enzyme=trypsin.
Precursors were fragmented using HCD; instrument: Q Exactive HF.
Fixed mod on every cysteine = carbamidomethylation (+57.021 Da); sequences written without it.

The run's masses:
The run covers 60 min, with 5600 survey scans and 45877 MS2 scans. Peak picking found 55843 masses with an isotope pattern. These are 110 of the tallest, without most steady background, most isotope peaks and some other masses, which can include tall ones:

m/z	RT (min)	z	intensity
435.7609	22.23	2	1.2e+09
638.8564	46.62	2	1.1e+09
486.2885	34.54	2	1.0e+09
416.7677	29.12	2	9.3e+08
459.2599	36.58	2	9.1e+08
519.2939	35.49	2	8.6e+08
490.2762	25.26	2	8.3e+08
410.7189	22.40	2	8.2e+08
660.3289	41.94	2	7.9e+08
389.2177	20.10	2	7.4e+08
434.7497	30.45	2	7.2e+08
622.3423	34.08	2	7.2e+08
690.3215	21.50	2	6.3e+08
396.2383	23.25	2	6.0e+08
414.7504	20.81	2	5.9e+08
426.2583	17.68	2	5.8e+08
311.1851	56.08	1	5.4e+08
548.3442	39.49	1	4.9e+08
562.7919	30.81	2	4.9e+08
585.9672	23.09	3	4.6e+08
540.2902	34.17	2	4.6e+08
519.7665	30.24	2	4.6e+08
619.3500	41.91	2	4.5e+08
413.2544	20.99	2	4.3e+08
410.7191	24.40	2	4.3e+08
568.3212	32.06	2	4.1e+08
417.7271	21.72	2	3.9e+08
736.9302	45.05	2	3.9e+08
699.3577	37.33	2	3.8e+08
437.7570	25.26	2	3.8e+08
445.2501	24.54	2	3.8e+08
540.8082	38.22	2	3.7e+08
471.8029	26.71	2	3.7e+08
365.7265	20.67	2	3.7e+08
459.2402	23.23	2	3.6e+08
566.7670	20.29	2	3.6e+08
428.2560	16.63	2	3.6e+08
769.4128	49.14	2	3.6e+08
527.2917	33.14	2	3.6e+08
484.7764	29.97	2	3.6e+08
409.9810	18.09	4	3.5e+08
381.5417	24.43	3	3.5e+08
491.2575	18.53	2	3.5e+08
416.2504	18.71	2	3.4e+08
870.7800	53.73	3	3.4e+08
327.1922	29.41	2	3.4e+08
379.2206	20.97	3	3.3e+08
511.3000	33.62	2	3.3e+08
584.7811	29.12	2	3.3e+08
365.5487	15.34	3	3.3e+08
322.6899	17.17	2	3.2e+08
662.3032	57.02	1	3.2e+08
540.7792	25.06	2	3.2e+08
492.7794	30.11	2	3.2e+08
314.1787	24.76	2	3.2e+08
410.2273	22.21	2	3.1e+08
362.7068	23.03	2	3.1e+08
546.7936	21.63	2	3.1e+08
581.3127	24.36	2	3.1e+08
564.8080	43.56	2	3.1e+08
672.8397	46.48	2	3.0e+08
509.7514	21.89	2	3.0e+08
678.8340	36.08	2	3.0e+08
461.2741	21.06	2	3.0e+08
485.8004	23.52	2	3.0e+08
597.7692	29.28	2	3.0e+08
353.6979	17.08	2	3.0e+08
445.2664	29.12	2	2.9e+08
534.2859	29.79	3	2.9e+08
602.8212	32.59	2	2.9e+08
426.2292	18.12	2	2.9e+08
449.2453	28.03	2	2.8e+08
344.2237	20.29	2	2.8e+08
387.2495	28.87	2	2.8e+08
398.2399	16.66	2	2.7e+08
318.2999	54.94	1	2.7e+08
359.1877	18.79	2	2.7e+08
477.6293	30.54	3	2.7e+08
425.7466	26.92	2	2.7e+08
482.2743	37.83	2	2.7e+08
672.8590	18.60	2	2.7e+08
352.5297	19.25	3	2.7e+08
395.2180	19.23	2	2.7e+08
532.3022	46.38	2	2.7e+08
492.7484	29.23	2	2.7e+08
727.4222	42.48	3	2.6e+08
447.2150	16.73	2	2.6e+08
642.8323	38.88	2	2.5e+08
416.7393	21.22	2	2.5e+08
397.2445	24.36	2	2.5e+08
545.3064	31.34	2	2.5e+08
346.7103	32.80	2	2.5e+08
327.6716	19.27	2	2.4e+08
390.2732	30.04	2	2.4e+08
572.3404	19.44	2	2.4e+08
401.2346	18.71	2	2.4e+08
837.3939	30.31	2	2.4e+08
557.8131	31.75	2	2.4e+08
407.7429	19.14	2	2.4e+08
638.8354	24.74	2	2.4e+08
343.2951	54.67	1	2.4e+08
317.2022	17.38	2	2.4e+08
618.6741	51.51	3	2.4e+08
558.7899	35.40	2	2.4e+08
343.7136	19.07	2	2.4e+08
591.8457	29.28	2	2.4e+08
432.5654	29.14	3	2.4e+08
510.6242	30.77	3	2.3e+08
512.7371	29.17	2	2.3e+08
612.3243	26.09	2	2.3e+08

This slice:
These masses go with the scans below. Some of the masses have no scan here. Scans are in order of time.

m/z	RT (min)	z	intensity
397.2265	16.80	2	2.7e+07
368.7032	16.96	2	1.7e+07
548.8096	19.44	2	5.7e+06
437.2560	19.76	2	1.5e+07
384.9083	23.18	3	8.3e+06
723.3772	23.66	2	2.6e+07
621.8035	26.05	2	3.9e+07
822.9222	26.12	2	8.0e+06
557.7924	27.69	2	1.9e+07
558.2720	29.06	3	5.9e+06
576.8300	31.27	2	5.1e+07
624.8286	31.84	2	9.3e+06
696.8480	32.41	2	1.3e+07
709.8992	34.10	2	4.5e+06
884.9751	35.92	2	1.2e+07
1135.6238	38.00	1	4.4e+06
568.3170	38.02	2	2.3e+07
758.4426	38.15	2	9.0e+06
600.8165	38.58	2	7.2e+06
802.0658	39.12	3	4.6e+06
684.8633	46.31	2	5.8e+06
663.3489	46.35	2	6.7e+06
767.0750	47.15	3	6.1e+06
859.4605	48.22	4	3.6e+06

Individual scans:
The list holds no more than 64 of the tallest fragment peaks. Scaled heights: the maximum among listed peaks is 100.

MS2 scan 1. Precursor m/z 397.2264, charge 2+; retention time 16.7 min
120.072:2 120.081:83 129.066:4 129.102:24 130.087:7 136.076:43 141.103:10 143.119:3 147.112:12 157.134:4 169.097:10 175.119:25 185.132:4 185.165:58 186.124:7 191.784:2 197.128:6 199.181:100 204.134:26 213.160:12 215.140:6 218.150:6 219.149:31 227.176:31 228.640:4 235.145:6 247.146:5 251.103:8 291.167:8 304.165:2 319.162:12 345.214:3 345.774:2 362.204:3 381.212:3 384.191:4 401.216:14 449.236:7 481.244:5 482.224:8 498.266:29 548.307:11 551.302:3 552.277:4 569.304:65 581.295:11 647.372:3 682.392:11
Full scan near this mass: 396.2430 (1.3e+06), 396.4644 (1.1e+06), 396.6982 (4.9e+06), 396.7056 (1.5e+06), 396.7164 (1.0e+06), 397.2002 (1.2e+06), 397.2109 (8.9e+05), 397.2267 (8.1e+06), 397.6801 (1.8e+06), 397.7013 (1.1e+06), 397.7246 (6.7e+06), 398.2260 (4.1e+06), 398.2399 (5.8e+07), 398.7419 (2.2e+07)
Fragment annotation:
ion	m/z
y1-H2O	129.102
y1-NH3	130.087
imm(Y)	136.076
y1	147.112
a2	185.165
y2-H2O	186.124
y2	204.134
b2	213.160
y3	319.162
y4	482.224
y5	581.295
Proposed peptide: VIVYDGK [strong, 95%]

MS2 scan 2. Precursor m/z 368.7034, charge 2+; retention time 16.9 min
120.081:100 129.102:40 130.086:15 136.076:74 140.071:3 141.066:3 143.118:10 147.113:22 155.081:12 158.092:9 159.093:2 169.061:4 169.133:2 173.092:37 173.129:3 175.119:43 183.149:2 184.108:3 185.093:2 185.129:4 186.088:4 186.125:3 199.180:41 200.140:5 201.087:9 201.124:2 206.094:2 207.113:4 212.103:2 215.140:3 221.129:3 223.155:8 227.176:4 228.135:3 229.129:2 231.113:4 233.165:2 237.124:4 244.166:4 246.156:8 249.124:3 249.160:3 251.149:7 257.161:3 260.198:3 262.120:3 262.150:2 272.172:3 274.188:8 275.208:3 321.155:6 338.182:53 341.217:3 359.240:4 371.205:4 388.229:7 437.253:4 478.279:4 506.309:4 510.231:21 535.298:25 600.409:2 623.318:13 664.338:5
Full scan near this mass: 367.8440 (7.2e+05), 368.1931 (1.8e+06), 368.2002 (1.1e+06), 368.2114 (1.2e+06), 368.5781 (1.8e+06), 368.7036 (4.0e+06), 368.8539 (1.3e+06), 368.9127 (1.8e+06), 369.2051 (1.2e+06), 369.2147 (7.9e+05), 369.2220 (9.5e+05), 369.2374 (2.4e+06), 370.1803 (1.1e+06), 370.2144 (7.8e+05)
Fragment annotation: no ion series assigned
Proposed peptide: no peptide assigned

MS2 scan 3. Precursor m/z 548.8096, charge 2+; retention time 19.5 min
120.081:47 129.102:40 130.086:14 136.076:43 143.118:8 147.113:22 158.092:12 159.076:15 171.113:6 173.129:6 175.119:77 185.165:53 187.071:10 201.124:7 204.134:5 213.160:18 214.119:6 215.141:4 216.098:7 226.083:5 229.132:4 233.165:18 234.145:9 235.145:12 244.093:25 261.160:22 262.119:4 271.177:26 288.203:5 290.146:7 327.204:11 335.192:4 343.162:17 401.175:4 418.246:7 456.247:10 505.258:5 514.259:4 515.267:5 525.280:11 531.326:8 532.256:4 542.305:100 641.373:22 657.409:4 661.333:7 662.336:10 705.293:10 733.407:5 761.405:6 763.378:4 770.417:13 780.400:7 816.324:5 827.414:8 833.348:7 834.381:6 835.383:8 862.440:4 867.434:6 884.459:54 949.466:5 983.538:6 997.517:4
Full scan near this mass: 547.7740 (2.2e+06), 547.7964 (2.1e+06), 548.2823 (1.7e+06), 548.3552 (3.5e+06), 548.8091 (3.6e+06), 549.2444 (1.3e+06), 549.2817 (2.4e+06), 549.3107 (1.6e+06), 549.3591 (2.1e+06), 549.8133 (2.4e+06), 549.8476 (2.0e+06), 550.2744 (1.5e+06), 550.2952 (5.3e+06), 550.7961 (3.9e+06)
Fragment annotation:
ion	m/z
y1-NH3	158.092
y1	175.119
a2	185.165
b2	213.160
int(VN)	214.119
int(NE-CO)	216.098
int(NE-H2O)	226.083
int(NE)	244.093
b3	327.204
int(VNE)	343.162
b4	456.247
y5-NH3	525.280
y5	542.305
y6	641.373
y7	770.417
y8-NH3	867.434
y8	884.459
Proposed peptide: IVNEVPGVNR [very strong, 99%]

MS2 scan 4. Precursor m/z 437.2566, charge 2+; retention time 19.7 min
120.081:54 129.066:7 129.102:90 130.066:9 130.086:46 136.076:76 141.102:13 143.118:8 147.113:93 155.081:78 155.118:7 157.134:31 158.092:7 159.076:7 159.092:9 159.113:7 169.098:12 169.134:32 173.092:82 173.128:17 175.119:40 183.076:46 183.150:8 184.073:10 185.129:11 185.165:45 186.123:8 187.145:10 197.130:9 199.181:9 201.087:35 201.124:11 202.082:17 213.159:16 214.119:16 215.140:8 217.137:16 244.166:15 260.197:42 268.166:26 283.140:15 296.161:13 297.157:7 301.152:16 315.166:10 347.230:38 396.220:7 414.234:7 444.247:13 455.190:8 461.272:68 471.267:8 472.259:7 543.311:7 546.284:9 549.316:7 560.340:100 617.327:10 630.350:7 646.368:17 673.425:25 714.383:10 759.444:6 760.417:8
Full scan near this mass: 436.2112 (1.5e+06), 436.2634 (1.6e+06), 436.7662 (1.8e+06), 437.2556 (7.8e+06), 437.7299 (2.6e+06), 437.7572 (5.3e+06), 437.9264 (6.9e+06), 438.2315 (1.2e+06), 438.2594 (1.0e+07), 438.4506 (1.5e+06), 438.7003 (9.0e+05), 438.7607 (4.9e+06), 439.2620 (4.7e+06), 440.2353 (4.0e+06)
Fragment annotation:
ion	m/z
y1-H2O	129.102
y1-NH3	130.086
y1	147.113
int(AI-CO)	157.134
a2	173.092
int(SL-CO)	173.128
b2-H2O	183.076
int(NS-H2O)	184.073
int(AI)	185.129
int(IV-CO)	185.165
int(VN-CO)	186.123
b2	201.087
int(SL)	201.124
int(NS)	202.082
int(IV)	213.159
int(VN)	214.119
y2	260.197
int(VNS-H2O)	283.140
b3-H2O	296.161
int(NSL-H2O)	297.157
int(VNS)	301.152
int(NSL)	315.166
y3	347.230
int(IVNS)	414.234
y4-NH3	444.247
y4	461.272
y5-NH3	543.311
y5	560.340
y6	673.425
Proposed peptide: EAIVNSLK [very strong, 99%]

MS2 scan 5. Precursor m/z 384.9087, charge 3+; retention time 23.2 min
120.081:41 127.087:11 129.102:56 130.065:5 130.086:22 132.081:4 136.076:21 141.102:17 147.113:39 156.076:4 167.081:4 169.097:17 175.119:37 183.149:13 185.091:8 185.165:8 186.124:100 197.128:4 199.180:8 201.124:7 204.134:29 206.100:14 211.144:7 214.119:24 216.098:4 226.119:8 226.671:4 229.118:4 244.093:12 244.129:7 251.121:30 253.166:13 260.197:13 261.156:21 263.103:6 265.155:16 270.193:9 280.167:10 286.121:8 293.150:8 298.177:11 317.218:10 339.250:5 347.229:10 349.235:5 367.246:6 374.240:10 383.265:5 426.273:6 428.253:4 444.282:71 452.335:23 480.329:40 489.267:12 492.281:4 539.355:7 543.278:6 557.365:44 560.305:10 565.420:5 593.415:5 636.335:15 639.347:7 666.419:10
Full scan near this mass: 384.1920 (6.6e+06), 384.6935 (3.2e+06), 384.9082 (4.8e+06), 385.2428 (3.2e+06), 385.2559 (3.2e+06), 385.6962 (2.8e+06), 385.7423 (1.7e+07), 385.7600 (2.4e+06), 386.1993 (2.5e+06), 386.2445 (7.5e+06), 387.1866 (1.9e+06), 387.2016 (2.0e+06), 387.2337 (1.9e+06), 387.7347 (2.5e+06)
Fragment annotation:
ion	m/z
b2-NH3++	127.087
y1-H2O	129.102
y1-NH3	130.086
y1	147.113
b3-H2O++	175.119
y2-H2O	186.124
y2	204.134
b2-NH3	253.166
b2	270.193
y3	317.218
a3	339.250
b3-H2O	349.235
b3	367.246
y4-H2O	428.253
a4	452.335
b4	480.329
y5-NH3	543.278
y5	560.305
a5	565.420
b5	593.415
Proposed peptide: IRPIINEIGK [very strong, 99%]

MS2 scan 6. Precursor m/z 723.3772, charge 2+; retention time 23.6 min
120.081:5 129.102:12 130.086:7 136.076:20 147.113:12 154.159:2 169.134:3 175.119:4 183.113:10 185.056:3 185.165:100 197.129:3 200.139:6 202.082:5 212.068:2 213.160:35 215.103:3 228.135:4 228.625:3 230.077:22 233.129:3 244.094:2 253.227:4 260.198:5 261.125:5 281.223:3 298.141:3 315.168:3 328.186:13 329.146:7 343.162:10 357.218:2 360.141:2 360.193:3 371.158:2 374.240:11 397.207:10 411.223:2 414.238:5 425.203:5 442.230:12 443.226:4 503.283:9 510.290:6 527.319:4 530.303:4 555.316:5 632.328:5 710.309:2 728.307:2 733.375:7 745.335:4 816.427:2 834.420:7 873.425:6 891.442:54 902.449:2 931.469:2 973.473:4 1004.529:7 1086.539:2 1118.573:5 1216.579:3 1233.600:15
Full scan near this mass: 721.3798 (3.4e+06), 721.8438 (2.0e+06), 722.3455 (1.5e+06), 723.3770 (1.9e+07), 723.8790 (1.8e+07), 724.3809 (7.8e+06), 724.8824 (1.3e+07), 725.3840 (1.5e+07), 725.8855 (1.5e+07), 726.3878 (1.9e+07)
Fragment annotation:
ion	m/z
y1-H2O	129.102
y1-NH3	130.086
y1	147.113
a2	185.165
int(NI-CO)	200.139
int(DN-CO)	202.082
b2	213.160
int(VD)	215.103
int(NI)	228.135
int(DN)	230.077
int(EN)	244.094
y2	260.198
b3	328.186
int(VDN)	329.146
int(DNI)	343.162
y3-NH3	357.218
int(TEE)	360.141
y3	374.240
a4	414.238
b4-NH3	425.203
b4	442.230
y4	503.283
a5	527.319
b5	555.316
y5	632.328
y6	733.375
y7	834.420
y8-H2O	873.425
y8	891.442
y9	1004.529
y10	1118.573
y11-NH3	1216.579
y11	1233.600
Proposed peptide: LVDNIGTTEENLK [very strong, 99%]

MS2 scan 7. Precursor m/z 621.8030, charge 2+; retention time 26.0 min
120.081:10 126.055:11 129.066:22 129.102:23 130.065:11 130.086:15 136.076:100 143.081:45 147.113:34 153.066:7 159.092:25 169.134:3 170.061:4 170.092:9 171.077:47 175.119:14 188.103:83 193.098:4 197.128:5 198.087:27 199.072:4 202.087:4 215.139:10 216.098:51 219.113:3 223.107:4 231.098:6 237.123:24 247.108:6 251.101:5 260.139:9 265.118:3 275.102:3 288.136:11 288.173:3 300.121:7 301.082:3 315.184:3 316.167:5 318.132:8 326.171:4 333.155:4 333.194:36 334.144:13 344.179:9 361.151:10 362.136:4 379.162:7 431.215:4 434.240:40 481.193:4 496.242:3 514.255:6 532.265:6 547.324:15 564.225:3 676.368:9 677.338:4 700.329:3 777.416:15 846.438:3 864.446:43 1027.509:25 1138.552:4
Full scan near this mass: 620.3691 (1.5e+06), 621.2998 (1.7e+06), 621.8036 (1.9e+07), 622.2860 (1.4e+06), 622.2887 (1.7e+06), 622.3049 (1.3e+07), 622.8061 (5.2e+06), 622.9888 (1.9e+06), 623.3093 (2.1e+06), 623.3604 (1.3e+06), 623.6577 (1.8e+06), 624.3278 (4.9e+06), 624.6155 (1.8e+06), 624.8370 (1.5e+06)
Fragment annotation:
ion	m/z
y1-H2O	129.102
y1-NH3	130.086
imm(Y)	136.076
y1	147.113
imm(W)	159.092
a2	188.103
int(IT-H2O)	197.128
b2-H2O	198.087
b2-NH3	199.072
int(IT)	215.139
b2	216.098
int(YS-CO)	223.107
int(TE)	231.098
int(TY-CO)	237.123
int(TY-H2O)	247.108
int(YS)	251.101
int(TW-CO)	260.139
int(TY)	265.118
int(TW)	288.136
int(STE-H2O)	300.121
y2-H2O	315.184
y2-NH3	316.167
int(STE)	318.132
y2	333.194
b3-H2O	361.151
b3-NH3	362.136
b3	379.162
int(STEI)	431.215
y3	434.240
int(YSTE)	481.193
y8++	514.255
y4	547.324
y5	676.368
y6	777.416
y7-H2O	846.438
y7	864.446
y8	1027.509
Proposed peptide: NTYSTEITWK [very strong, 99%]

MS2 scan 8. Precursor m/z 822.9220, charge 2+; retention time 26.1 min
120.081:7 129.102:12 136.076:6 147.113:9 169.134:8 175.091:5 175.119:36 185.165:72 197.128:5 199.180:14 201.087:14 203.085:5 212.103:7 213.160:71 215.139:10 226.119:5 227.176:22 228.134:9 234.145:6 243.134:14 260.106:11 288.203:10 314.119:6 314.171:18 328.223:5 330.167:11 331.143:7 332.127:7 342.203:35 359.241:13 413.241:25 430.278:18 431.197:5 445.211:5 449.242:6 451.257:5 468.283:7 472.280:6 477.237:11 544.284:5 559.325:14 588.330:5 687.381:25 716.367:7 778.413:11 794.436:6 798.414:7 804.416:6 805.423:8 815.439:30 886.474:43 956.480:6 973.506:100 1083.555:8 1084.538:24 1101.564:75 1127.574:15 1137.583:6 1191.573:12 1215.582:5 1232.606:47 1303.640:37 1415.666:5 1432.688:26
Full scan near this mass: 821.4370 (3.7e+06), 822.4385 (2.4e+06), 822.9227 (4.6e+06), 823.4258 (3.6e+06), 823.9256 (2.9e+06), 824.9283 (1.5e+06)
Fragment annotation:
ion	m/z
int(AM-CO)	175.091
y1	175.119
a2	185.165
int(EA)	201.087
int(AM)	203.085
b2	213.160
int(LE-CO)	215.139
int(LE)	243.134
int(MQ)	260.106
y2	288.203
int(EAM-H2O)	314.119
int(LEA)	314.171
int(AMQ)	331.143
int(EAM)	332.127
b3	342.203
y3	359.241
b4	413.241
y4	430.278
int(LEAM)	445.211
b5	544.284
y5	559.325
y6	687.381
y7-NH3	798.414
y7	815.439
y8	886.474
y9-NH3	956.480
y9	973.506
y10-H2O	1083.555
y10-NH3	1084.538
y10	1101.564
b11	1215.582
y11	1232.606
y12	1303.640
y13-NH3	1415.666
y13	1432.688
Proposed peptide: VLEAMQSAQQEAALR [very strong, 99%]

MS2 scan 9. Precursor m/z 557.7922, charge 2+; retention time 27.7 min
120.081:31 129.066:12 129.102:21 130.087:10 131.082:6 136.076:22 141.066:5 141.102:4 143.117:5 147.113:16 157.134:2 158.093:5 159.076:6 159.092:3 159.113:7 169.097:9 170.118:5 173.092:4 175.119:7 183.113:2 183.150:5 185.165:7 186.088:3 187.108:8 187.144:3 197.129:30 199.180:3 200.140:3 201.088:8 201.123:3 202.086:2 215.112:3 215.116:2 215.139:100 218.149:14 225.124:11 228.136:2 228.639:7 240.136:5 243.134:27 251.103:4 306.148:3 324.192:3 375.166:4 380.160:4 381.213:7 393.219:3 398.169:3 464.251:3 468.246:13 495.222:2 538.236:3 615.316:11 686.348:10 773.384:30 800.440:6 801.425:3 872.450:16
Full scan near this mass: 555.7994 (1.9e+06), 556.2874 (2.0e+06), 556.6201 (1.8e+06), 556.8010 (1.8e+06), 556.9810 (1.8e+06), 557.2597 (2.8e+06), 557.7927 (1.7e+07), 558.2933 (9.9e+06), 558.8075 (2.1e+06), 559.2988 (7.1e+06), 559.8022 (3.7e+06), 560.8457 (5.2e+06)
Fragment annotation:
ion	m/z
imm(F)	120.081
y1-H2O	129.102
y1-NH3	130.087
int(SA-CO)	131.082
imm(Y)	136.076
int(SA-H2O)	141.066
y1	147.113
int(SA)	159.076
int(VS-CO)	159.113
int(VS-H2O)	169.097
int(VS)	187.108
y2-H2O	200.140
y2-NH3	201.123
a2	215.139
y2	218.149
b2-H2O	225.124
b2	243.134
int(SY)	251.103
b3-H2O	324.192
int(FSY-H2O)	380.160
y3	381.213
int(FSY)	398.169
y4	468.246
y5	615.316
y6	686.348
y7	773.384
y8	872.450
Proposed peptide: EIVSAFSYAK [very strong, 99%]

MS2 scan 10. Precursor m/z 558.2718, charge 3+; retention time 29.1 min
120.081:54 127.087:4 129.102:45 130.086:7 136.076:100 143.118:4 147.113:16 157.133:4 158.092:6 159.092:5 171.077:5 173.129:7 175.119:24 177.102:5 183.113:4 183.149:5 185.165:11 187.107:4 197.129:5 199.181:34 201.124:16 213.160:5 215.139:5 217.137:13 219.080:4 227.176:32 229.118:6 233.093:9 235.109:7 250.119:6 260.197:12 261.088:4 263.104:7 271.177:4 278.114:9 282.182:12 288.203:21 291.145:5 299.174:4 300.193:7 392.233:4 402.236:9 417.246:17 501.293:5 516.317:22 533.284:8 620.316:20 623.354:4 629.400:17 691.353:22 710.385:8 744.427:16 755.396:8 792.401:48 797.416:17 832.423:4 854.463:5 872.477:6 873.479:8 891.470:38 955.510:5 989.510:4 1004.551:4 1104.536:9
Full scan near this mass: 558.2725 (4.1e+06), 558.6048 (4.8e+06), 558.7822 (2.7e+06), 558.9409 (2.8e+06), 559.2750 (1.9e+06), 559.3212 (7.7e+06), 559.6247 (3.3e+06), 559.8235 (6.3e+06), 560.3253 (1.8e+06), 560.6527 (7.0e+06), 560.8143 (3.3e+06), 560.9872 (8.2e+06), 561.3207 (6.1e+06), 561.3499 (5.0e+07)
Fragment annotation:
ion	m/z
imm(Y)	136.076
y1-NH3	158.092
y1	175.119
a2	250.119
b2-NH3	261.088
y2-NH3	271.177
b2	278.114
y2	288.203
y3	417.246
y4	516.317
y5	629.400
y6	744.427
y8	989.510
y9	1104.536
Proposed peptide: YNYKDNMDLVEIR [very strong, 99%]

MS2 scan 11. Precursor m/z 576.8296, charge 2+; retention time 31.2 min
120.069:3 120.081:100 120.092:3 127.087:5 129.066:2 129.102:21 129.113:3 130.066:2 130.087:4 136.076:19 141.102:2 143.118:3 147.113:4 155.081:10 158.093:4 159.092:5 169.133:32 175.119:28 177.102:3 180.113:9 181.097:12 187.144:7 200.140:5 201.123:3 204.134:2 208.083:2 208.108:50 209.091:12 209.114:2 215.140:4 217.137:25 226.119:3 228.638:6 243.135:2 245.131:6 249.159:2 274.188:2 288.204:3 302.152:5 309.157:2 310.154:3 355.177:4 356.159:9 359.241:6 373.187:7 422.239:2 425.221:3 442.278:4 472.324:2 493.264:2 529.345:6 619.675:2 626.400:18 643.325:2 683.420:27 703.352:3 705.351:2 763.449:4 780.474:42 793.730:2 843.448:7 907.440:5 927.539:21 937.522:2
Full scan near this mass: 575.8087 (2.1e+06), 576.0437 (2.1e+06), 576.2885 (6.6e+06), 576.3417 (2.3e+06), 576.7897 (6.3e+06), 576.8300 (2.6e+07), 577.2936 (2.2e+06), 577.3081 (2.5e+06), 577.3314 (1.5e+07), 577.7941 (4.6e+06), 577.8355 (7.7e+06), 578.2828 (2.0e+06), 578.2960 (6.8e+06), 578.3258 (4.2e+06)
Fragment annotation:
ion	m/z
imm(F)	120.081
int(PG-CO)	127.087
imm(R)	129.113
int(PG)	155.081
y1-NH3	158.093
y1	175.119
b2-H2O	208.108
b2-NH3	209.091
b2	226.119
int(PF)	245.131
y2	288.204
int(FPG)	302.152
int(PGPG)	309.157
b3-H2O	355.177
b3-NH3	356.159
y3	359.241
b3	373.187
int(PGPGL)	422.239
y4	472.324
y5	529.345
y6	626.400
y7	683.420
y8-NH3	763.449
y8	780.474
y9	927.539
Proposed peptide: QPFPGPGLAIR [very strong, 99%]

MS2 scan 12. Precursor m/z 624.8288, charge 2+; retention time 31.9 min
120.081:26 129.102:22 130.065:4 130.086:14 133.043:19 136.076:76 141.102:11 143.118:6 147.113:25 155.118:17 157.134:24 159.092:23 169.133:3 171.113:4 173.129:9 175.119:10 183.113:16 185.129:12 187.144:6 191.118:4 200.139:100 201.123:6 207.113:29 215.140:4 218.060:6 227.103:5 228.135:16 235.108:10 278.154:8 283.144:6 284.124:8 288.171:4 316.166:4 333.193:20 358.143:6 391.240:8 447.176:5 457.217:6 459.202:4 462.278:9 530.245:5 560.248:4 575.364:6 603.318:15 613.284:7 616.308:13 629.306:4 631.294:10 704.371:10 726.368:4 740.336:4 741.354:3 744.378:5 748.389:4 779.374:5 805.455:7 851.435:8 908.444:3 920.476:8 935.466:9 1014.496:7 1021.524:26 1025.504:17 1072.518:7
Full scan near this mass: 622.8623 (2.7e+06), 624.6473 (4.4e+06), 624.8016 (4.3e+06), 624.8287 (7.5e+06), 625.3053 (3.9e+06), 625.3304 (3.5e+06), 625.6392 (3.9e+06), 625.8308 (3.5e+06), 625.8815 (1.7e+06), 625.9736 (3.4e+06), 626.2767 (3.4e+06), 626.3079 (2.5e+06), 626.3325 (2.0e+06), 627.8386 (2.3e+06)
Fragment annotation:
ion	m/z
y1-H2O	129.102
y1-NH3	130.086
y1	147.113
a2	200.139
b2	228.135
y2	278.154
y3	391.240
int(TDTE)	447.176
y4	462.278
y5	575.364
y7	805.455
y8	920.476
y9	1021.524
Proposed peptide: NITDTELALMK [very strong, 99%]

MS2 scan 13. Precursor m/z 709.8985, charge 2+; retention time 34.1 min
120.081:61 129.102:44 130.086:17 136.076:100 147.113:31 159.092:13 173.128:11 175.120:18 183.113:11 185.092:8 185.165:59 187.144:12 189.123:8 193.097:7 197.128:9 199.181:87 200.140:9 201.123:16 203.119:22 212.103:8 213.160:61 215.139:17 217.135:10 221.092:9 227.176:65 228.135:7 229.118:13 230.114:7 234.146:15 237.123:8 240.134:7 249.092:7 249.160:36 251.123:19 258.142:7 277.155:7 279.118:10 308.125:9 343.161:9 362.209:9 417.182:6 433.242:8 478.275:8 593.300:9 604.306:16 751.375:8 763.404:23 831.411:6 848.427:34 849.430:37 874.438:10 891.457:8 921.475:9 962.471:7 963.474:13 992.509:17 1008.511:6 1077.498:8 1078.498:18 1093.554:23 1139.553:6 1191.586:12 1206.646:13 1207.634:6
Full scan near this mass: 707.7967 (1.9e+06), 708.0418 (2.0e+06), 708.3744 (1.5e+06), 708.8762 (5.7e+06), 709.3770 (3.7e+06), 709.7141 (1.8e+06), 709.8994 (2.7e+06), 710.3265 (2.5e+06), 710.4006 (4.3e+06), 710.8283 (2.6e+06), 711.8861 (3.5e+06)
Fragment annotation:
ion	m/z
y1-H2O	129.102
y1-NH3	130.086
y1	147.113
a2	185.165
b2	213.160
y2	234.146
int(GIDM)	417.182
y4	478.275
y5	593.300
y7	763.404
y8-NH3	874.438
y8	891.457
y9	992.509
y10	1093.554
y11	1206.646
Proposed peptide: VLLTTQGIDMISK [very strong, 99%]
Likely also present: LLIDNPFGNASQK (2+), giving b2 227.176, y4 433.242, y6 604.306, y7 751.375, y8 848.427, y9 962.471, y10 1077.498

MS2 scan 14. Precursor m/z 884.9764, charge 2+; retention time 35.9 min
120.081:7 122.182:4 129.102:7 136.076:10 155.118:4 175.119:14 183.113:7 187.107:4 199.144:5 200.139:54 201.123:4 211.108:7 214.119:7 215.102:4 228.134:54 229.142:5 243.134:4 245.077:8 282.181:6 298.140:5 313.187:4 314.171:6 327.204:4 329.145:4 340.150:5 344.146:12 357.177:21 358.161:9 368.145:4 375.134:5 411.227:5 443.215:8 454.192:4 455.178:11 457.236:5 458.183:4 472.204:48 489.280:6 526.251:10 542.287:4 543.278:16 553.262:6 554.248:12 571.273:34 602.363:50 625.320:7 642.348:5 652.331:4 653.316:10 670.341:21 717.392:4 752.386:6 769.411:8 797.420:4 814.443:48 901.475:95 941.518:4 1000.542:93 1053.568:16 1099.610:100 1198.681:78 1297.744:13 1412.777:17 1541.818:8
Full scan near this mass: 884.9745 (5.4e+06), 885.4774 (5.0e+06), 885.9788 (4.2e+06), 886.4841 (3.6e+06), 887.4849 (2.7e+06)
Fragment annotation:
ion	m/z
y1	175.119
int(VT-H2O)	183.113
int(VS)	187.107
int(VV)	199.144
a2	200.139
int(VT)	201.123
b2-NH3	211.108
int(GGV)	214.119
int(DV)	215.102
b2	228.134
int(LE)	243.134
int(ED)	245.077
int(DVV)	314.171
int(LGGV)	327.204
b3-NH3	340.150
int(EDV)	344.146
b3	357.177
int(LED)	358.161
int(EDVV)	443.215
b4-H2O	454.192
b4-NH3	455.178
b4	472.204
y5	489.280
a5	543.278
b5-H2O	553.262
b5-NH3	554.248
b5	571.273
y6	602.363
a6	642.348
b6-H2O	652.331
b6-NH3	653.316
b6	670.341
y7	717.392
b7-NH3	752.386
b7	769.411
y8-NH3	797.420
y8	814.443
y9	901.475
y10	1000.542
y11	1099.610
y12	1198.681
y13	1297.744
y14	1412.777
y15	1541.818
Proposed peptide: NLEDVVVVSPDLGGVTR [very strong, 99%]

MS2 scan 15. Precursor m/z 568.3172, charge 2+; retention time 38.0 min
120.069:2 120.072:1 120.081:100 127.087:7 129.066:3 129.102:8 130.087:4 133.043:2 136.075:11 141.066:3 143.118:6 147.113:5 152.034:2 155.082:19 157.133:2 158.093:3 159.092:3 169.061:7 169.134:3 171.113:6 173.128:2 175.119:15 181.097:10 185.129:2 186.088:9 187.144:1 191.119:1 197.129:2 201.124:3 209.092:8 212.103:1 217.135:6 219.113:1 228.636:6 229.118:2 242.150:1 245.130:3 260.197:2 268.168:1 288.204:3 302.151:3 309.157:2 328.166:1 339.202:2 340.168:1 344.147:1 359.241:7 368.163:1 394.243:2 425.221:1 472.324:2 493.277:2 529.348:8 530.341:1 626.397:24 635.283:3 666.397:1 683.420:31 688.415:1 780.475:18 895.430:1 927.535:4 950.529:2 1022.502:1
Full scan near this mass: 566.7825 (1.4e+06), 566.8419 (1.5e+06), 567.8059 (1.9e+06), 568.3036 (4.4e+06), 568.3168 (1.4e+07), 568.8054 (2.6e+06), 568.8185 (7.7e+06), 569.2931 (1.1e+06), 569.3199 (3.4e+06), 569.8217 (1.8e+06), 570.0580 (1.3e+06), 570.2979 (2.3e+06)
Relative to scan 11, the neutral mass is about 17.02 Da lighter. Recurring here: scan 11's y2, y3, y4, y5, y6, y7, y8 and y9. Shifted by that mass: that scan's b2 to 209.092.
Fragment annotation:
ion	m/z
imm(F)	120.081
int(PG-CO)	127.087
int(GL-CO)	143.118
int(PG)	155.082
int(LA-CO)	157.133
y1-NH3	158.093
int(GL)	171.113
y1	175.119
a2	181.097
int(LA)	185.129
b2	209.092
int(GPG)	212.103
int(PF-CO)	217.135
int(GLA)	242.150
int(PF)	245.130
int(PGL)	268.168
y2	288.204
int(FPG)	302.151
int(PGPG)	309.157
a3	328.166
int(PGLA)	339.202
y3	359.241
y4	472.324
int(PGPGLA)	493.277
y5	529.348
y6	626.397
y7-NH3	666.397
y7	683.420
y8	780.475
y9	927.535
Proposed peptide: [-17.0265]-QPFPGPGLAIR [very strong, 99%]

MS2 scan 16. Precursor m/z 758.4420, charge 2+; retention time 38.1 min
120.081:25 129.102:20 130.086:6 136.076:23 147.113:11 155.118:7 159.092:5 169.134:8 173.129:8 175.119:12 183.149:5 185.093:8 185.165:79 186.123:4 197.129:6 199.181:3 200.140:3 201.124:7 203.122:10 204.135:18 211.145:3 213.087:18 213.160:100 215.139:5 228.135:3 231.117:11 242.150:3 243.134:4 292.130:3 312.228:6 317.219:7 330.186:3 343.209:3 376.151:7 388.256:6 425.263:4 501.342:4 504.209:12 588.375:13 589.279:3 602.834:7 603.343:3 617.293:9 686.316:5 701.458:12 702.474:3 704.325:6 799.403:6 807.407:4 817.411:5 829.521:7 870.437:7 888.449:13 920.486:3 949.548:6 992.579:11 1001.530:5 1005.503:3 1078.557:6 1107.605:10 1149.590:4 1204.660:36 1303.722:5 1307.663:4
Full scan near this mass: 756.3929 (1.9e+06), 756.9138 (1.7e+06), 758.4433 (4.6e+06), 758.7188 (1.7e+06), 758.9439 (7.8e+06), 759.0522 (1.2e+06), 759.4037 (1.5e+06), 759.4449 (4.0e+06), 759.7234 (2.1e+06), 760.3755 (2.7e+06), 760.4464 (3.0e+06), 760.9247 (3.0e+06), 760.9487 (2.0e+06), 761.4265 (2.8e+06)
Fragment annotation:
ion	m/z
y1-H2O	129.102
y1-NH3	130.086
imm(Y)	136.076
y1	147.113
int(VP-CO)	169.134
int(LS-CO)	173.129
int(PD-CO)	185.093
a2	185.165
y2-H2O	186.123
int(VP)	197.129
int(LS)	201.124
y2	204.135
int(PD)	213.087
b2	213.160
int(QL)	242.150
int(YQ)	292.130
b3	312.228
y3	317.219
int(PDY)	376.151
y4	388.256
y5	501.342
int(PDYQ)	504.209
y6	588.375
y11++	602.834
int(PDYQL)	617.293
y7	701.458
int(PDYQLS)	704.325
y8	829.521
y9	992.579
y10	1107.605
y11	1204.660
y12	1303.722
Proposed peptide: VIVPDYQLSLAIGK [very strong, 99%]

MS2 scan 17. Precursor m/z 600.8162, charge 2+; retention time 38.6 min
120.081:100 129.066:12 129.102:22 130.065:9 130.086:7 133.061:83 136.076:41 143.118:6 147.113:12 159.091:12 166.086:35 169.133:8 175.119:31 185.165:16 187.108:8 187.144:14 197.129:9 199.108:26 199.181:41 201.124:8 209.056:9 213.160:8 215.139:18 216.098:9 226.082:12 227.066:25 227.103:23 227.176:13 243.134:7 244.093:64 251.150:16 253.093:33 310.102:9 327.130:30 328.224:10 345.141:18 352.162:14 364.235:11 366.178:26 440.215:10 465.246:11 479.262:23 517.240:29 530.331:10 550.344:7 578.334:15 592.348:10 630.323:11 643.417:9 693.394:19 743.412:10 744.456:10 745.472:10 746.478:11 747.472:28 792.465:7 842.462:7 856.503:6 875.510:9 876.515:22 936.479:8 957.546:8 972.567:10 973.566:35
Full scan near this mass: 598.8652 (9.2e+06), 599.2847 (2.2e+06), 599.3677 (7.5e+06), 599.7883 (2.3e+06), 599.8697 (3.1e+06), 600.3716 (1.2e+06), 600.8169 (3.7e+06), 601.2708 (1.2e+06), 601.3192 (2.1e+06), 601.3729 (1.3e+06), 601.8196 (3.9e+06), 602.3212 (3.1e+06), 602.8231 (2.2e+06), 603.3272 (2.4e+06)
Fragment annotation:
ion	m/z
imm(F)	120.081
y1	166.086
a2	216.098
b2-H2O	226.082
b2-NH3	227.066
b2	244.093
b3-H2O	327.130
int(TII)	328.224
b3	345.141
int(HDV)	352.162
int(ILH)	364.235
int(LHD)	366.178
b4-H2O	440.215
int(LHDV)	465.246
int(ILHD)	479.262
y4	517.240
y5	630.323
y6	743.412
y7	856.503
b8	936.479
y8	957.546
Proposed peptide: DQTIILHDVF [very strong, 99%]

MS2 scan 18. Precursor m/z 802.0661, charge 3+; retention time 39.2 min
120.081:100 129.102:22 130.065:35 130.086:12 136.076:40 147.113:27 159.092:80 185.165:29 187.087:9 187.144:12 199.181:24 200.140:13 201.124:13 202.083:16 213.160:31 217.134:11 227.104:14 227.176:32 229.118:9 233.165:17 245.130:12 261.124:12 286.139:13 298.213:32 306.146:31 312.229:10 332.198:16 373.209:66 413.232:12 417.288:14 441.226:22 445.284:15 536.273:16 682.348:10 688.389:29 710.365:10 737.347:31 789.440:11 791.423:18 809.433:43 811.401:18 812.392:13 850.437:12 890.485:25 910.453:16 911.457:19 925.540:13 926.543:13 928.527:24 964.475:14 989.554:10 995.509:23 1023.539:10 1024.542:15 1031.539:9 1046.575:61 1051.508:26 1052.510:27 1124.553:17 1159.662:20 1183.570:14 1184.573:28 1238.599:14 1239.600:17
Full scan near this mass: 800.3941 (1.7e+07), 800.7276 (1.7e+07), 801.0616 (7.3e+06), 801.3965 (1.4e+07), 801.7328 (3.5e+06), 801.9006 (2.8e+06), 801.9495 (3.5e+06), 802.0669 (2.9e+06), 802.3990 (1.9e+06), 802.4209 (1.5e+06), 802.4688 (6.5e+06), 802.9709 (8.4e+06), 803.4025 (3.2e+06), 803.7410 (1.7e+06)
Fragment annotation:
ion	m/z
imm(F)	120.081
y1-H2O	129.102
y1-NH3	130.086
imm(Y)	136.076
y1	147.113
imm(W)	159.092
b2-H2O	187.087
int(TV)	201.124
int(SN)	202.083
int(PE)	227.104
int(YP)	261.124
y3	373.209
a4	413.232
b4	441.226
y4	536.273
b7	710.365
y6	737.347
b8-H2O	791.423
b8	809.433
y7	850.437
y8	964.475
b9	995.509
y9	1051.508
y9 isotope	1052.510
b10	1124.553
b11	1238.599
b11 isotope	1239.600
Proposed peptide: FGVHPATVWENLSNLSNYPEK isolated at M+2 [very strong, 99%]

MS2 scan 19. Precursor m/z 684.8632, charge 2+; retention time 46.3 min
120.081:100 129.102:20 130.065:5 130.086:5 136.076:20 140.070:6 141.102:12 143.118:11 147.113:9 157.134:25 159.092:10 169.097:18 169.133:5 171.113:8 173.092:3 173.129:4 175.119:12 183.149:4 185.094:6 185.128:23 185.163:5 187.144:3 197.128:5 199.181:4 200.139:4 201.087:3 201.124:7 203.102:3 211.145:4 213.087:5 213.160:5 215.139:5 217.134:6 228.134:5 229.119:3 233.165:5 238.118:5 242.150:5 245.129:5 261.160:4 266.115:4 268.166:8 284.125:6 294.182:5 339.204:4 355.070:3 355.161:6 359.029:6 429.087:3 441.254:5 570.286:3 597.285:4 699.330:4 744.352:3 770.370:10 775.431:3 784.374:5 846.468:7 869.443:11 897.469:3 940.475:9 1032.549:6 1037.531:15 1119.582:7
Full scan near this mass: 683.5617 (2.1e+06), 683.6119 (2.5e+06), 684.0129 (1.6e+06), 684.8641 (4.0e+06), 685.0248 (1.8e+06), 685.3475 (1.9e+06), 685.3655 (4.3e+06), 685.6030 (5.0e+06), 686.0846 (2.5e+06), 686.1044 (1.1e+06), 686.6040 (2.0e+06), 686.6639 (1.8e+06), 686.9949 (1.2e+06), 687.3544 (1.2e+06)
Fragment annotation:
ion	m/z
imm(F)	120.081
y1-H2O	129.102
y1-NH3	130.086
int(PA-CO)	141.102
int(AV-CO)	143.118
y1	147.113
a2	157.134
int(PA)	169.097
int(AV)	171.113
int(AE-CO)	173.092
b2	185.128
int(AE)	201.087
int(FP-CO)	217.134
int(LF-CO)	233.165
int(AVA)	242.150
int(FP)	245.129
int(LF)	261.160
int(PAV)	268.166
y2	294.182
int(PAVA)	339.204
y3	441.254
y4	570.286
int(PAVAEE)	597.285
y5	699.330
y6	770.370
y7	869.443
y8	940.475
y9	1037.531
Proposed peptide: ALFPAVAEEFFK [very strong, 99%]

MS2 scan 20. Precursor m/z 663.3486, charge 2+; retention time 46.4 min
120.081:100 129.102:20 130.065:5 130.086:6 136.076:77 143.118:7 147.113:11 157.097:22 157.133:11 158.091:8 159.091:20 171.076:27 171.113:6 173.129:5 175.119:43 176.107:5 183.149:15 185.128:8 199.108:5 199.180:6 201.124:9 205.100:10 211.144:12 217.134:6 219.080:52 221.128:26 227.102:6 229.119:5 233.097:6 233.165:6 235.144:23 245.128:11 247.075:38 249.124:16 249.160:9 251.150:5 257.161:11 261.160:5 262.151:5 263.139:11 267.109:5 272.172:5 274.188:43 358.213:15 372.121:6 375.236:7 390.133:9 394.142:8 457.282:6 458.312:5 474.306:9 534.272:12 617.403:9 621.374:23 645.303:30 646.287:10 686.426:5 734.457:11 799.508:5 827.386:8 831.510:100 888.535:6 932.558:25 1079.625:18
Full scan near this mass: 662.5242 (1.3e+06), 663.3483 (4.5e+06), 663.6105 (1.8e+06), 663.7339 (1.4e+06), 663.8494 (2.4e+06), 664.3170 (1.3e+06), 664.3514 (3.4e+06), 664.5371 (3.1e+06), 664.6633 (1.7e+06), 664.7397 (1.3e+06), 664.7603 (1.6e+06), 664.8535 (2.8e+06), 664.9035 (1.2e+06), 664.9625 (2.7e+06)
Fragment annotation:
ion	m/z
imm(F)	120.081
y1-NH3	158.091
int(TP-CO)	171.113
int(IS-CO)	173.129
y1	175.119
int(PL-CO)	183.149
int(TP)	199.108
int(IS)	201.124
int(PL)	211.144
a2	219.080
int(FT-CO)	221.128
int(LF-CO)	233.165
y2-NH3	245.128
b2	247.075
int(FT)	249.124
int(LF)	261.160
y2	262.151
y3-NH3	358.213
y3	375.236
b3	394.142
y4-NH3	457.282
y4	474.306
y5	621.374
y6	734.457
y7	831.510
y8	932.558
y9	1079.625
Proposed peptide: DMFTPLFVISR [very strong, 99%]

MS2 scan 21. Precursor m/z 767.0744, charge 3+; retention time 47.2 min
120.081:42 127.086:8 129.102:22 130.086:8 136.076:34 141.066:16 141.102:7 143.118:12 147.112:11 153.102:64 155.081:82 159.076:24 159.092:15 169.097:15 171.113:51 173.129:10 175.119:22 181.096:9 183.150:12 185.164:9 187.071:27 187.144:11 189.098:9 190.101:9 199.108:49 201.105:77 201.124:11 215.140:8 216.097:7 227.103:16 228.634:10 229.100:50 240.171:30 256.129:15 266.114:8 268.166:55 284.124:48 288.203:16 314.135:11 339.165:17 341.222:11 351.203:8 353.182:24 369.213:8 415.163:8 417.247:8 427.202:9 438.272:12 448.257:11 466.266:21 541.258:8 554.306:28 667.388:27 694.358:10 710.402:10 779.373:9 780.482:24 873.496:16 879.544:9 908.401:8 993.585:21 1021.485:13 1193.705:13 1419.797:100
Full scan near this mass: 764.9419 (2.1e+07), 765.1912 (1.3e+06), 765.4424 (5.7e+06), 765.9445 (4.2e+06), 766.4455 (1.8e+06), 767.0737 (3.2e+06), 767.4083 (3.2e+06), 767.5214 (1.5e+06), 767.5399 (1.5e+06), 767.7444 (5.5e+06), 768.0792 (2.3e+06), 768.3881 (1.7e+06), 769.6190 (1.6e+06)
Fragment annotation:
ion	m/z
a2	159.076
y1	175.119
b2	187.071
a3	256.129
b3-H2O	266.114
int(PGI)	268.166
b3	284.124
y2	288.203
int(PES)	314.135
int(PTPG)	353.182
int(TPGI)	369.213
b4	415.163
y3	417.247
int(PMPT)	427.202
int(PTPGI)	466.266
int(PESLN)	541.258
y4	554.306
y5	667.388
y12++	710.402
y7	879.544
y8	993.585
y10	1193.705
y12	1419.797
Proposed peptide: GEPMPTPGIPESLNVLLHELR [very strong, 99%]

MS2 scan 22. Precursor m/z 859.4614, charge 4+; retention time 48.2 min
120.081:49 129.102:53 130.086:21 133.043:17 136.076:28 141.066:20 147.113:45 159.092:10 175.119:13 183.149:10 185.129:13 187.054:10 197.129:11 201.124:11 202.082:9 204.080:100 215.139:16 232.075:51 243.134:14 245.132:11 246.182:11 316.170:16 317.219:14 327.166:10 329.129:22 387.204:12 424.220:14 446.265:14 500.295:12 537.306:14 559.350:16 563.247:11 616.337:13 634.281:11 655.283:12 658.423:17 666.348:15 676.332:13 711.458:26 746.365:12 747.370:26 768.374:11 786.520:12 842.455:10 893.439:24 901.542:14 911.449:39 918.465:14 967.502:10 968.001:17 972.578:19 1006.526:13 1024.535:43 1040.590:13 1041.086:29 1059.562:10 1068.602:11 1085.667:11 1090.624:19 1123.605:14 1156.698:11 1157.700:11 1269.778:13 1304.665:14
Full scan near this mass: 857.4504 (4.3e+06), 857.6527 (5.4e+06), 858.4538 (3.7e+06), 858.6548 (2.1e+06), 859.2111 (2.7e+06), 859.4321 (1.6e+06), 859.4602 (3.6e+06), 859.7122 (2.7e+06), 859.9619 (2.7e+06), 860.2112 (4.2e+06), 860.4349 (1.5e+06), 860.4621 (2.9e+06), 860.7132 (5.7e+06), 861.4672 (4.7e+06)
Fragment annotation:
ion	m/z
imm(F)	120.081
y1-H2O	129.102
y1-NH3	130.086
a1	133.043
y1	147.113
int(LA)	185.129
int(SI)	201.124
a2	204.080
int(IE-CO)	215.139
b2	232.075
int(IE)	243.134
y2	246.182
y3	317.219
int(PTQ)	327.166
b3	329.129
int(PPTQ)	424.220
y4	446.265
int(PPTQI)	537.306
y5	559.350
b6	655.283
y6	658.423
int(PPTQIE)	666.348
b7	768.374
y7	786.520
y8	901.542
y9	972.578
y20++	1040.590
y20++ isotope	1041.086
y10	1085.667
y11	1156.698
y11 isotope	1157.700
y12	1269.778
Proposed peptide: CAPPTQIETGSIVGGFAHNQVLALADKVIEAVK isolated at M+1 [strong, 95%]

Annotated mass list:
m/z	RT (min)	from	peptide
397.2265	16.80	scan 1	VIVYDGK
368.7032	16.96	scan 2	unlabelled
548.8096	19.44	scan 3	IVNEVPGVNR
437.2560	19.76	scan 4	EAIVNSLK
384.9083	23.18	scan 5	IRPIINEIGK
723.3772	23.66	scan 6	LVDNIGTTEENLK
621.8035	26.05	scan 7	NTYSTEITWK
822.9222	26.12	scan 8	VLEAMQSAQQEAALR
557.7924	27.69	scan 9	EIVSAFSYAK
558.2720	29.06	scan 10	YNYKDNMDLVEIR
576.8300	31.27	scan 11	QPFPGPGLAIR
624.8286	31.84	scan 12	NITDTELALMK
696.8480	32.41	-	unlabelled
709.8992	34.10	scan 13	VLLTTQGIDMISK
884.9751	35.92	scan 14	NLEDVVVVSPDLGGVTR
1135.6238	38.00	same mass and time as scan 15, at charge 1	[-17.0265]-QPFPGPGLAIR
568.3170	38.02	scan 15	[-17.0265]-QPFPGPGLAIR
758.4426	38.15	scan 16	VIVPDYQLSLAIGK
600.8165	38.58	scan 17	DQTIILHDVF
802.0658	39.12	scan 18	FGVHPATVWENLSNLSNYPEK isolated at M+2
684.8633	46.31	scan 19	ALFPAVAEEFFK
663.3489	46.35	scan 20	DMFTPLFVISR
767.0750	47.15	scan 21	GEPMPTPGIPESLNVLLHELR
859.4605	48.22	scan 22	CAPPTQIETGSIVGGFAHNQVLALADKVIEAVK isolated at M+1